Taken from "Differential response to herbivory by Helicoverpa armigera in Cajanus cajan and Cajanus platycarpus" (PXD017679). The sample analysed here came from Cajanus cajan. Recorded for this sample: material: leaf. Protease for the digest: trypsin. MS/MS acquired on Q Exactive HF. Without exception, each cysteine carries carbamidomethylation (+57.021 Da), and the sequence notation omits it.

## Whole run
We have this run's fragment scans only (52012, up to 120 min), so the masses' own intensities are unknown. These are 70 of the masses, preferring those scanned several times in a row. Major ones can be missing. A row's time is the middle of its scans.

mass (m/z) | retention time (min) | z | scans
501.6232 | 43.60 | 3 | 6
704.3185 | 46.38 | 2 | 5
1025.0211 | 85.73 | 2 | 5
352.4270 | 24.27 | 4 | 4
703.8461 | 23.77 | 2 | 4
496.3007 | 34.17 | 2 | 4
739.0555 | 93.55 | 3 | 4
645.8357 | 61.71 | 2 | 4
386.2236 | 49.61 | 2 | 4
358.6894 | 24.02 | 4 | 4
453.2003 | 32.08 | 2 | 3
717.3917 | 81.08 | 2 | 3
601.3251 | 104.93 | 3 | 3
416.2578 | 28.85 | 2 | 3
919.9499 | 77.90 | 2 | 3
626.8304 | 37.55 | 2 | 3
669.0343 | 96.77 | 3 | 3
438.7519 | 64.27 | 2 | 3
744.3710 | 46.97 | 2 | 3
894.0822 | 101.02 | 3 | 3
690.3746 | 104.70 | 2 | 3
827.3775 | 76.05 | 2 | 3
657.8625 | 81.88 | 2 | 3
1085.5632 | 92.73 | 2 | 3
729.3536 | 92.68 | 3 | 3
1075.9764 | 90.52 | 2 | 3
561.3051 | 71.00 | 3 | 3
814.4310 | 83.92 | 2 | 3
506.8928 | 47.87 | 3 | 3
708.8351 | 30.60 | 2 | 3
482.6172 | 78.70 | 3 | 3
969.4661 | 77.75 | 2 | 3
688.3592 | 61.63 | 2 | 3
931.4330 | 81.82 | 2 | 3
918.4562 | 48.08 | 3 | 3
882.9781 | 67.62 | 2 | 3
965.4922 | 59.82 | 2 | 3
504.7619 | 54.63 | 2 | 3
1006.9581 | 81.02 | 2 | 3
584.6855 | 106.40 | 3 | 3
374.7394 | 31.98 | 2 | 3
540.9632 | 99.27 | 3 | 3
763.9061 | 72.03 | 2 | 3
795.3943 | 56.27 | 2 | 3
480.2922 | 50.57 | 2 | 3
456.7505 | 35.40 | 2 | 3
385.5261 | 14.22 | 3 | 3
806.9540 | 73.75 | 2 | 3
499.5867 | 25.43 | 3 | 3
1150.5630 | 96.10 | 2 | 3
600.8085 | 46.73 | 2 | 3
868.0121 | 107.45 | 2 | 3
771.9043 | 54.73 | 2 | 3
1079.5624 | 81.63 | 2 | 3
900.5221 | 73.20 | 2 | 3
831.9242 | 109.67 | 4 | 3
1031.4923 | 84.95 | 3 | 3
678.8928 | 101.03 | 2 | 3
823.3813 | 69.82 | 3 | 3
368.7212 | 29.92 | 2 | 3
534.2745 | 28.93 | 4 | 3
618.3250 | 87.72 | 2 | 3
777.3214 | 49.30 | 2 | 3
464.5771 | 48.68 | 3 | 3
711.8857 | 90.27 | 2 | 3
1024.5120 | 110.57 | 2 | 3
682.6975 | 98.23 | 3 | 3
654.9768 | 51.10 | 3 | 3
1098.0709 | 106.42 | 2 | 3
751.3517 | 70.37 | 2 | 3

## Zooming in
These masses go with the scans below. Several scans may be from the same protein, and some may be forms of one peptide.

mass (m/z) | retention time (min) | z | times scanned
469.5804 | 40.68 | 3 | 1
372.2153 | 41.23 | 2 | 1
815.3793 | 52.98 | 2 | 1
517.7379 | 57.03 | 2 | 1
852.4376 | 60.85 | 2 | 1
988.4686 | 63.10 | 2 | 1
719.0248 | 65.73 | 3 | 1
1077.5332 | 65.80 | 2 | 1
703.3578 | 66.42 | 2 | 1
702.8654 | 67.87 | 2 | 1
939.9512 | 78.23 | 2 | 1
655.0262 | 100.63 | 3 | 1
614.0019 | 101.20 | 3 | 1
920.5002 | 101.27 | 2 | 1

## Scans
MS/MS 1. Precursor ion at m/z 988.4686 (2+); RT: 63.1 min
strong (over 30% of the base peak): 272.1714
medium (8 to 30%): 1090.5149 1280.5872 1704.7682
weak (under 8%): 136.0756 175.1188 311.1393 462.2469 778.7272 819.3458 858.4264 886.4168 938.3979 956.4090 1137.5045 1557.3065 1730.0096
Fragment ions: 175.12 -> y1+ +R | 272.17 -> y2+ +P | 1090.51 -> y10+ | 311.14 -> b2+ +YF | 886.42 -> b8+ | 1704.77 -> b16+ | 858.43 -> a8+ | 462.25 -> internal-PVGAH | 136.08 -> immonium Y
What it could be:
* YFNPVGAHPSGYIGEDPR (0.60)
From: UDP-glucose 4-epimerase (KK1_025370, A0A151SD02), if the peptide is right

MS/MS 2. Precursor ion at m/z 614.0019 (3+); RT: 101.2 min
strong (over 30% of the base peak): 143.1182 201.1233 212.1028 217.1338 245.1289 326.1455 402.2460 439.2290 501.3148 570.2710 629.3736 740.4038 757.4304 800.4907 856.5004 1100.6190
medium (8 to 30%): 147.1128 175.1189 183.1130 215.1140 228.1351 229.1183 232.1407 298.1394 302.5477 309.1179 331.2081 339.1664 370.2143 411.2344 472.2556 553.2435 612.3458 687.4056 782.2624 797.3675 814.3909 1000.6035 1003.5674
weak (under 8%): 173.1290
Fragment ions: 175.12 -> y1+ +R | 232.14 -> y2+ +G | 331.21 -> y3+ +V | 402.25 -> y4+ +A | 501.31 -> y5+ +V | 629.37 -> y6+ +Q | 757.43 -> y7+ +Q | 856.50 -> y8+ +V | 1003.57 -> y9+ +F | 1100.62 -> y10+ +P | 215.11 -> y2-NH3+ | 612.35 -> y6-NH3+ | 740.40 -> y7-NH3+ | 143.12 -> a2+ | 212.10 -> internal-PN | 217.13 -> internal-PF-CO | 228.14 -> internal-NL | 245.13 -> internal-PF | 326.15 -> internal-PNN | 439.23 -> internal-IPNN | 472.26 -> internal-PFVQ | 570.27 -> internal-PNNLM
What it could be:
* GIPNNLMPFVQQVAVGR (0.99)
From: UDP-glucose 4-epimerase (KK1_025370, A0A151SD02)

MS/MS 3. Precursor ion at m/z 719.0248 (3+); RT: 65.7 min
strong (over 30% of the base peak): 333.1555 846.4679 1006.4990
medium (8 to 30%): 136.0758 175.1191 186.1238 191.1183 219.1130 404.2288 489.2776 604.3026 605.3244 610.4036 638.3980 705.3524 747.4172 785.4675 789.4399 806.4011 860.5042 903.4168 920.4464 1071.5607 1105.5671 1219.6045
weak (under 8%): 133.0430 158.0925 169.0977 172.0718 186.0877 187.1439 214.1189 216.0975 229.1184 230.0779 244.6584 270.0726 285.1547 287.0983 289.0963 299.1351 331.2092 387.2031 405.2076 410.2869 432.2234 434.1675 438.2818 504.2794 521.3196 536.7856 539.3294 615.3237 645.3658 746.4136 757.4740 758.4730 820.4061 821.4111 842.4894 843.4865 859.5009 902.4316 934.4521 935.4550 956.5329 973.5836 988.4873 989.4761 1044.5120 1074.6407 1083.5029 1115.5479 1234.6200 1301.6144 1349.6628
Fragment ions: 175.12 -> y1+ +R | 331.21 -> y3+ +GV | 489.28 -> y5+ +GT | 604.30 -> y6+ +D | 705.35 -> y7+ +T | 806.40 -> y8+ +T | 920.45 -> y9+ +N | 1083.50 -> y10+ +Y | 438.28 -> b4+ | 539.33 -> b5+ +T | 638.40 -> b6+ +V | 785.47 -> b7+ +F | 842.49 -> b8+ +G | 956.53 -> b9+ +N | 1071.56 -> b10+ +D | 1234.62 -> b11+ +Y | 158.09 -> y1-NH3+ | 902.43 -> y9-H2O+ | 903.42 -> y9-NH3+ | 521.32 -> b5-H2O+ | 410.29 -> a4+ | 610.40 -> a6+ | 757.47 -> a7+ | 216.10 -> internal-GTG | 287.10 -> internal-GND | 434.17 -> internal-FGND | 136.08 -> immonium Y | 758.47 -> a7+ isotope | 843.49 -> b8+ isotope
What it could be:
* RPALTVFGNDYNTTDGTGVR with an M+1 precursor (0.99)
From: UDP-glucose 4-epimerase (KK1_025370, A0A151SD02)

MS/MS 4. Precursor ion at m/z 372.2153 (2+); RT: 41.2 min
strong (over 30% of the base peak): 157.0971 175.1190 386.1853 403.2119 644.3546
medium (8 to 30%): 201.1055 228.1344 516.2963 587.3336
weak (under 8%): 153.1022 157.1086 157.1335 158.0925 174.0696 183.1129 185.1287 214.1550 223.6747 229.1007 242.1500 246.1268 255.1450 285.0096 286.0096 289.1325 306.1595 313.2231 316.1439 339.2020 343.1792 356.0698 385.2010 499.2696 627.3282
Fragment ions: 175.12 -> y1+ +R | 306.16 -> y2+ +M | 403.21 -> y3+ +P | 516.30 -> y4+ +I | 587.33 -> y5+ +A | 644.35 -> y6+ +G | 157.10 -> b2+ +VG | 228.13 -> b3+ +A | 157.11 -> y1-H2O+ | 158.09 -> y1-NH3+ | 289.13 -> y2-NH3+ | 385.20 -> y3-H2O+ | 386.19 -> y3-NH3+ | 499.27 -> y4-NH3+ | 627.33 -> y6-NH3+ | 157.13 -> internal-AI-CO | 185.13 -> internal-AI | 201.11 -> internal-PM-CO | 229.10 -> internal-PM | 242.15 -> internal-GAI | 339.20 -> internal-GAIP
What it could be:
* VGAIPMR (0.99)
From: Large ribosomal subunit protein uL3c (KK1_024468, A0A151SFL0)

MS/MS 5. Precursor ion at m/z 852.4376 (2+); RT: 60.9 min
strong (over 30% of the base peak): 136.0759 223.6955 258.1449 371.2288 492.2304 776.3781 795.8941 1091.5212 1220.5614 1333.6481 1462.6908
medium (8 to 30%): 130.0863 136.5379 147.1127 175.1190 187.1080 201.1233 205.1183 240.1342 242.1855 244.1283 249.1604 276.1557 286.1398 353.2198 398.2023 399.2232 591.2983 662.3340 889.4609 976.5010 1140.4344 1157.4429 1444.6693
Fragment ions: nothing assigned
What it could be: no peptide assigned

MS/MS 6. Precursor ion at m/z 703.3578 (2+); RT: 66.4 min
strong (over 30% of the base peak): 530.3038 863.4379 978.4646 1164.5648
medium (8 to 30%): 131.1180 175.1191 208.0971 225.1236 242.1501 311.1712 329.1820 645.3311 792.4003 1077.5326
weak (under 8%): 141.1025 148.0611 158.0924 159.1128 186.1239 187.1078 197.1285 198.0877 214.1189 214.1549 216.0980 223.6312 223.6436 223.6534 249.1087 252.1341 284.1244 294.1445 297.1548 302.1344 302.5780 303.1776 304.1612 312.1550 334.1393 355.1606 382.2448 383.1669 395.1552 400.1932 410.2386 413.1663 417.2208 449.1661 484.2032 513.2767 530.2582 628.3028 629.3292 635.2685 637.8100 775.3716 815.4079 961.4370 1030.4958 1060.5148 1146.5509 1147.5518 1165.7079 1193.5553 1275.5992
Fragment ions: nothing assigned
What it could be: unidentified

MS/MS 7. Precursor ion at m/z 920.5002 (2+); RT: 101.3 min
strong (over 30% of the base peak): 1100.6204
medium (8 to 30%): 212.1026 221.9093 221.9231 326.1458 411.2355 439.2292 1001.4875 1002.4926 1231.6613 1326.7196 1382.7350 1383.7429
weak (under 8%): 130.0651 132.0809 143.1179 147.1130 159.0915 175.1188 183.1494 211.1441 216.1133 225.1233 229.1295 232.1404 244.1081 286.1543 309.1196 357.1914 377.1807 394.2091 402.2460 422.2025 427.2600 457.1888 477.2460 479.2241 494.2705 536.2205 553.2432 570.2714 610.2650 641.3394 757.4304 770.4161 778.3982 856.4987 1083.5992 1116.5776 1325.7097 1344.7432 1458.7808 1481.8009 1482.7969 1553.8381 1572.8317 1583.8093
Same neutral mass as scan 2, at another charge and at about the same time. Shared peaks include scan 2's y1+, y2+, y4+, y7+, y8+ and y10+.
Fragment ions: 175.12 -> y1+ +R | 232.14 -> y2+ +G | 402.25 -> y4+ +AV | 757.43 -> y7+ +QQV | 856.50 -> y8+ +V | 1100.62 -> y10+ +PF | 1231.66 -> y11+ +M | 1344.74 -> y12+ +L | 1458.78 -> y13+ +N | 1572.83 -> y14+ +N | 1083.60 -> y10-NH3+ | 778.40 -> y14-NH3++ | 479.22 -> b5-NH3+ | 143.12 -> a2+ | 183.15 -> internal-IP-CO | 211.14 -> internal-IP | 212.10 -> internal-PN | 326.15 -> internal-PNN | 439.23 -> internal-IPNN | 570.27 -> internal-PNNLM
What it could be:
* GIPNNLMPFVQQVAVGR (0.99)
From: UDP-glucose 4-epimerase (KK1_025370, A0A151SD02)

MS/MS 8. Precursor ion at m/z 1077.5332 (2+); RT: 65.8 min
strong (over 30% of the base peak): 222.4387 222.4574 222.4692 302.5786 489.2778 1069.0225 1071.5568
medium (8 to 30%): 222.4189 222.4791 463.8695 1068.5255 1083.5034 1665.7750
Fragment ions: 489.28 -> y5+ | 1083.50 -> y10+ | 1071.56 -> b10+ | 1665.78 -> b15+ | 1068.53 -> p-H2O++ | 1069.02 -> p-NH3++
What it could be:
* RPALTVFGNDYNTTDGTGVR (0.60)
From: UDP-glucose 4-epimerase (KK1_025370, A0A151SD02), if the peptide is right

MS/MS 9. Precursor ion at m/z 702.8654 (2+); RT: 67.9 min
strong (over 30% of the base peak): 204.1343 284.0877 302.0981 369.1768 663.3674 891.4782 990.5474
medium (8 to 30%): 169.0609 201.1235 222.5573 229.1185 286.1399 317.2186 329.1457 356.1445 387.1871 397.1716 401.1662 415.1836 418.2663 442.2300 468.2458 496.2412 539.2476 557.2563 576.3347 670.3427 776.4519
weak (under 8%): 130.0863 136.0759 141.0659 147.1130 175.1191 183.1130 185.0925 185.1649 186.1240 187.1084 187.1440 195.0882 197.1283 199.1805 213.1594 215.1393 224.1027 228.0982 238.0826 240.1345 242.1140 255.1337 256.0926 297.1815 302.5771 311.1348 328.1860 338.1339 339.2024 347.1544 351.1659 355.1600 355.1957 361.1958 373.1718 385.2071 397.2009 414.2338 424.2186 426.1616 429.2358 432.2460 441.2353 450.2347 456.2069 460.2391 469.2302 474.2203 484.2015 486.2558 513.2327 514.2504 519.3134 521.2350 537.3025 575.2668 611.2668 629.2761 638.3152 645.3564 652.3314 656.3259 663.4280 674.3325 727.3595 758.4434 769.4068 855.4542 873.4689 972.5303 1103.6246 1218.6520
Fragment ions: 147.11 -> y1+ +K | 204.13 -> y2+ +G | 317.22 -> y3+ +I | 418.27 -> y4+ +T | 519.31 -> y5+ +T | 576.33 -> y6+ +G | 663.37 -> y7+ +S | 776.45 -> y8+ +I | 891.48 -> y9+ +D | 990.55 -> y10+ +V | 1103.62 -> y11+ +L | 1218.65 -> y12+ +D | 302.10 -> b3+ +EGD | 415.18 -> b4+ +L | 514.25 -> b5+ +V | 629.28 -> b6+ +D | 130.09 -> y1-NH3+ | 186.12 -> y2-H2O+ | 187.11 -> y2-NH3+ | 645.36 -> y7-H2O+ | 758.44 -> y8-H2O+ | 873.47 -> y9-H2O+ | 972.53 -> y10-H2O+ | 169.06 -> b2-H2O+ | 284.09 -> b3-H2O+ | 397.17 -> b4-H2O+ | 496.24 -> b5-H2O+ | 611.27 -> b6-H2O+ | 387.19 -> a4+ | 486.26 -> a5+ | 183.11 -> internal-IS-H2O | 185.16 -> internal-LV-CO | 187.14 -> internal-TI-CO | 197.13 -> internal-TI-H2O | 201.12 -> internal-IS | 213.16 -> internal-LV | 215.14 -> internal-TI | 229.12 -> internal-DL | 286.14 -> internal-GDL | 328.19 -> internal-DLV | 347.15 -> internal-SGTT | 373.17 -> internal-DISG | 385.21 -> internal-GDLV
What it could be:
* EGDLVDISGTTIGK (0.99)
From: Large ribosomal subunit protein uL3c (KK1_024468, A0A151SFL0)

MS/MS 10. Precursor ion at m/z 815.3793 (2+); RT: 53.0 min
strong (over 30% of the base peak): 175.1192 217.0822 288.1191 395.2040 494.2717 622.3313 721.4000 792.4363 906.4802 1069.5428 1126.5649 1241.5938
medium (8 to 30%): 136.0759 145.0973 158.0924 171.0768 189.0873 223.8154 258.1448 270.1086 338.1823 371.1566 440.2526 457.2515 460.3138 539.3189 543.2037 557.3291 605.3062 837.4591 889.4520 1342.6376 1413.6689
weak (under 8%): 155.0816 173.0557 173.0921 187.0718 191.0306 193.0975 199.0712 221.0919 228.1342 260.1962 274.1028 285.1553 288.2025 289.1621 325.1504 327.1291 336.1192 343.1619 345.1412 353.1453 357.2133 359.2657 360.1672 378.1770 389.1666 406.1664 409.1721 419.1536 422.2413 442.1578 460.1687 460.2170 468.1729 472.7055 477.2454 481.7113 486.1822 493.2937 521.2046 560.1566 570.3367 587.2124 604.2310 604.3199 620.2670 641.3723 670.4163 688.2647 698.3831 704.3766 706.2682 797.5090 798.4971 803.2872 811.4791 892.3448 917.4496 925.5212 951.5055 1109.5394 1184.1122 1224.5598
Fragment ions: 175.12 -> y1+ +R | 338.18 -> y2+ +Y | 395.20 -> y3+ +G | 494.27 -> y4+ +V | 622.33 -> y5+ +Q | 721.40 -> y6+ +V | 792.44 -> y7+ +A | 906.48 -> y8+ +N | 1069.54 -> y9+ +Y | 1126.56 -> y10+ +G | 1241.59 -> y11+ +D | 1342.64 -> y12+ +T | 1413.67 -> y13+ +A | 217.08 -> b2+ +TD | 288.12 -> b3+ +A | 389.17 -> b4+ +T | 158.09 -> y1-NH3+ | 378.18 -> y3-NH3+ | 477.25 -> y4-NH3+ | 605.31 -> y5-NH3+ | 704.38 -> y6-NH3+ | 889.45 -> y8-NH3+ | 1109.54 -> y10-NH3+ | 1224.56 -> y11-NH3+ | 199.07 -> b2-H2O+ | 270.11 -> b3-H2O+ | 371.16 -> b4-H2O+ | 486.18 -> b5-H2O+ | 543.20 -> b6-H2O+ | 706.27 -> b7-H2O+ | 189.09 -> a2+ | 145.10 -> internal-AT-CO | 155.08 -> internal-AT-H2O | 173.06 -> internal-DG | 173.09 -> internal-AT | 187.07 -> internal-DA | 193.10 -> internal-GY-CO | 221.09 -> internal-GY | 228.13 -> internal-VQ | 274.10 -> internal-TDG | 285.16 -> internal-NAV | 336.12 -> internal-DGY | 345.14 -> internal-ATDG | 136.08 -> immonium Y
What it could be:
* TDATDGYNAVQVGYR (0.99)
From: Large ribosomal subunit protein uL3c (KK1_024468, A0A151SFL0)

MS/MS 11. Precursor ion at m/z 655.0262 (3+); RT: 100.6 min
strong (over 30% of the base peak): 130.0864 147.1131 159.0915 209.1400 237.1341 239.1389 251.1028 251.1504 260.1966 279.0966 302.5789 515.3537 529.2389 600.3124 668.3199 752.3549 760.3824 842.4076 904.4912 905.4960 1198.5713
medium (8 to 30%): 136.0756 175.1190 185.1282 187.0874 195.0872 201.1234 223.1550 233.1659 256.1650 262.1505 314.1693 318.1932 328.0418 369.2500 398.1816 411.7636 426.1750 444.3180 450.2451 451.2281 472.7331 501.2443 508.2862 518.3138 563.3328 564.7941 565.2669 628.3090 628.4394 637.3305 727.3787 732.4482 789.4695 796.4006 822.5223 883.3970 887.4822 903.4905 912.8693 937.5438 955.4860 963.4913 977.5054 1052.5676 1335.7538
Fragment ions: 147.11 -> y1+ +K | 260.20 -> y2+ +L | 444.32 -> y4+ +AL | 515.35 -> y5+ +A | 628.44 -> y6+ +I | 822.52 -> y8+ +GH | 411.76 -> y8++ | 937.54 -> y9+ +D | 1335.75 -> y13+ | 279.10 -> b2+ +DY | 529.24 -> b4+ +IH | 628.31 -> b5+ +V | 727.38 -> b6+ +V | 842.41 -> b7+ +D | 955.49 -> b8+ +L | 1198.57 -> b11+ +ADG | 668.32 -> b12++ +H | 760.38 -> b14++ +IA | 130.09 -> y1-NH3+ | 251.10 -> a2+ | 501.24 -> a4+ | 600.31 -> a5+ | 185.13 -> internal-LA | 195.09 -> internal-GH | 209.14 -> internal-HV-CO | 223.16 -> internal-IH-CO | 237.13 -> internal-HV | 251.15 -> internal-IH | 256.17 -> internal-IAA | 314.17 -> internal-VVD | 369.25 -> internal-IAAL | 451.23 -> internal-HVVD | 136.08 -> immonium Y
What it could be:
* DYIHVVDLADGHIAALLK (0.99)
From: UDP-glucose 4-epimerase (KK1_025370, A0A151SD02)

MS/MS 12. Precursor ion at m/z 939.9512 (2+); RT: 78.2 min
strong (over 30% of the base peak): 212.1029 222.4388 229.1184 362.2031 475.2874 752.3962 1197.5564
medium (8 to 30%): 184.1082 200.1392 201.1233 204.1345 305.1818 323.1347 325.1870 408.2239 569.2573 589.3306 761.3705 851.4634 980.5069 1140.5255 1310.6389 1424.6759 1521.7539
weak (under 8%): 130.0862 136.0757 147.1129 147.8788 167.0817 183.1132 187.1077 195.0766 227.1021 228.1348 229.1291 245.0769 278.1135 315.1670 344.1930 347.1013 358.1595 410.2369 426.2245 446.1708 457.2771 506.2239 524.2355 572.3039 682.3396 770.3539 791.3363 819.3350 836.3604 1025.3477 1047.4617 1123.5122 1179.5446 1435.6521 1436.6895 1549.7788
Fragment ions: 147.11 -> y1+ +K | 204.13 -> y2+ +G | 305.18 -> y3+ +T | 362.20 -> y4+ +G | 475.29 -> y5+ +L | 589.33 -> y6+ +N | 752.40 -> y7+ +Y | 851.46 -> y8+ +V | 980.51 -> y9+ +E | 1140.53 -> y10+ +C | 1197.56 -> y11+ +G | 1310.64 -> y12+ +I | 1424.68 -> y13+ +N | 761.37 -> y14++ +P | 229.12 -> b2+ +LD | 358.16 -> b3+ +E | 569.26 -> b5+ +PN | 682.34 -> b6+ +I | 130.09 -> y1-NH3+ | 187.11 -> y2-NH3+ | 344.19 -> y4-H2O+ | 457.28 -> y5-H2O+ | 572.30 -> y6-NH3+ | 1123.51 -> y10-NH3+ | 1179.54 -> y11-H2O+ | 201.12 -> a2+ | 184.11 -> internal-PN-CO | 200.14 -> internal-NI-CO | 212.10 -> internal-PN | 227.10 -> internal-EP | 228.13 -> internal-NI | 245.08 -> internal-DE | 278.11 -> internal-YN | 325.19 -> internal-PNI | 347.10 -> internal-GCE | 446.17 -> internal-GCEV | 506.22 -> internal-EVYN | 136.08 -> immonium Y
What it could be:
* LDEPNIGCEVYNLGTGK (0.99)
From: UDP-glucose 4-epimerase (KK1_025370, A0A151SD02)

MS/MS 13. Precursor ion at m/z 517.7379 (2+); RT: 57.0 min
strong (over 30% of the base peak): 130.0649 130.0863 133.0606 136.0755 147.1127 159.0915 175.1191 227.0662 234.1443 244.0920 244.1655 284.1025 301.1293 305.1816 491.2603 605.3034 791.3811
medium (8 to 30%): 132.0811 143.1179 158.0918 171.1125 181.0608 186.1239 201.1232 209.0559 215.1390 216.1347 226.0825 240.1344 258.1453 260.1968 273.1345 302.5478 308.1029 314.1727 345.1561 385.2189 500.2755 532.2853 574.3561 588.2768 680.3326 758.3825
Fragment ions: 147.11 -> y1+ +K | 234.14 -> y2+ +S | 305.18 -> y3+ +A | 491.26 -> y4+ +W | 605.30 -> y5+ +N | 791.38 -> y6+ +W | 244.09 -> b2+ +DQ | 130.09 -> y1-NH3+ | 216.13 -> y2-H2O+ | 588.28 -> y5-NH3+ | 226.08 -> b2-H2O+ | 227.07 -> b2-NH3+ | 273.13 -> internal-WN-CO | 301.13 -> internal-WN | 345.16 -> internal-WAS | 159.09 -> immonium W
What it could be:
* DQWNWASK (0.99)
From: UDP-glucose 4-epimerase (KK1_025370, A0A151SD02)

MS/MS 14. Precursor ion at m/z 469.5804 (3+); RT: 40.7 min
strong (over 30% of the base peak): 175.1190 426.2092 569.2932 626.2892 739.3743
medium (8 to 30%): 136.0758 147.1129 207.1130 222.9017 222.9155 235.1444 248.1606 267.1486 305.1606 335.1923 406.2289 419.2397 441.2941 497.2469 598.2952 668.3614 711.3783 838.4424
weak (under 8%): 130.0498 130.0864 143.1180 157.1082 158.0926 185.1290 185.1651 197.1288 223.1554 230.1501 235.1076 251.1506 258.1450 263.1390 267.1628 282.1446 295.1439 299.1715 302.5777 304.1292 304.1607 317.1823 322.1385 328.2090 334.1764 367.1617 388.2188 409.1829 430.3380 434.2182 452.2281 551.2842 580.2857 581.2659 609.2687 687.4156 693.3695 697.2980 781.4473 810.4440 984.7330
Fragment ions: 147.11 -> y1+ +K | 248.16 -> y2+ +T | 335.19 -> y3+ +S | 406.23 -> y4+ +A | 569.29 -> y5+ +Y | 668.36 -> y6+ +V | 781.45 -> y7+ +I | 426.21 -> b4+ | 497.25 -> b5+ +A | 626.29 -> b6+ +E | 739.37 -> b7+ +I | 838.44 -> b8+ +V | 580.29 -> b11++ +YAS | 130.09 -> y1-NH3+ | 230.15 -> y2-H2O+ | 317.18 -> y3-H2O+ | 388.22 -> y4-H2O+ | 551.28 -> y5-H2O+ | 409.18 -> b4-NH3+ | 609.27 -> b6-NH3+ | 598.30 -> a6+ | 711.38 -> a7+ | 810.44 -> a8+ | 207.11 -> internal-YA-CO | 235.11 -> internal-YA | 235.14 -> internal-VY-CO | 263.14 -> internal-VY | 304.13 -> internal-YAS-H2O | 322.14 -> internal-YAS | 334.18 -> internal-VYA | 136.08 -> immonium Y
What it could be:
* RPGDAEIVYASTK (0.99)
From: UDP-glucose 4-epimerase (KK1_025370, A0A151SD02)

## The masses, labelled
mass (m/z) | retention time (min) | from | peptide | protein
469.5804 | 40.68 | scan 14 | RPGDAEIVYASTK | UDP-glucose 4-epimerase (A0A151SD02)
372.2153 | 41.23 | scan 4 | VGAIPMR | Large ribosomal subunit protein uL3c (A0A151SFL0)
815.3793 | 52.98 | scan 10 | TDATDGYNAVQVGYR | Large ribosomal subunit protein uL3c (A0A151SFL0)
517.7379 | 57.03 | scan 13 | DQWNWASK | UDP-glucose 4-epimerase (A0A151SD02)
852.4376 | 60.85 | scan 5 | unknown | -
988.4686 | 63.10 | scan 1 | YFNPVGAHPSGYIGEDPR (uncertain) | UDP-glucose 4-epimerase (A0A151SD02), if the peptide is right
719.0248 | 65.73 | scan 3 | RPALTVFGNDYNTTDGTGVR with an M+1 precursor | UDP-glucose 4-epimerase (A0A151SD02)
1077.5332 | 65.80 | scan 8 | RPALTVFGNDYNTTDGTGVR (uncertain) | UDP-glucose 4-epimerase (A0A151SD02), if the peptide is right
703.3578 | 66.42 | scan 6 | unknown | -
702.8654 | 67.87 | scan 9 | EGDLVDISGTTIGK | Large ribosomal subunit protein uL3c (A0A151SFL0)
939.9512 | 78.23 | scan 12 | LDEPNIGCEVYNLGTGK | UDP-glucose 4-epimerase (A0A151SD02)
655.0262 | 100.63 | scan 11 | DYIHVVDLADGHIAALLK | UDP-glucose 4-epimerase (A0A151SD02)
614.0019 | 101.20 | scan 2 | GIPNNLMPFVQQVAVGR | UDP-glucose 4-epimerase (A0A151SD02)
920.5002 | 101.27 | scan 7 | GIPNNLMPFVQQVAVGR | UDP-glucose 4-epimerase (A0A151SD02)

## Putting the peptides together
- Scans 2, 3, 7, 11, 12, 13 and 14: 6 peptides of UDP-glucose 4-epimerase (KK1_025370, A0A151SD02). These scans cover residues 240-311, 338-350 and 370-377 of its 389 residues. Scans 1 and 8 may belong here too.
- Scans 4, 9 and 10: 3 peptides of Large ribosomal subunit protein uL3c (KK1_024468, A0A151SFL0). These scans cover residues 67-81, 99-105 and 132-145 of its 244 residues.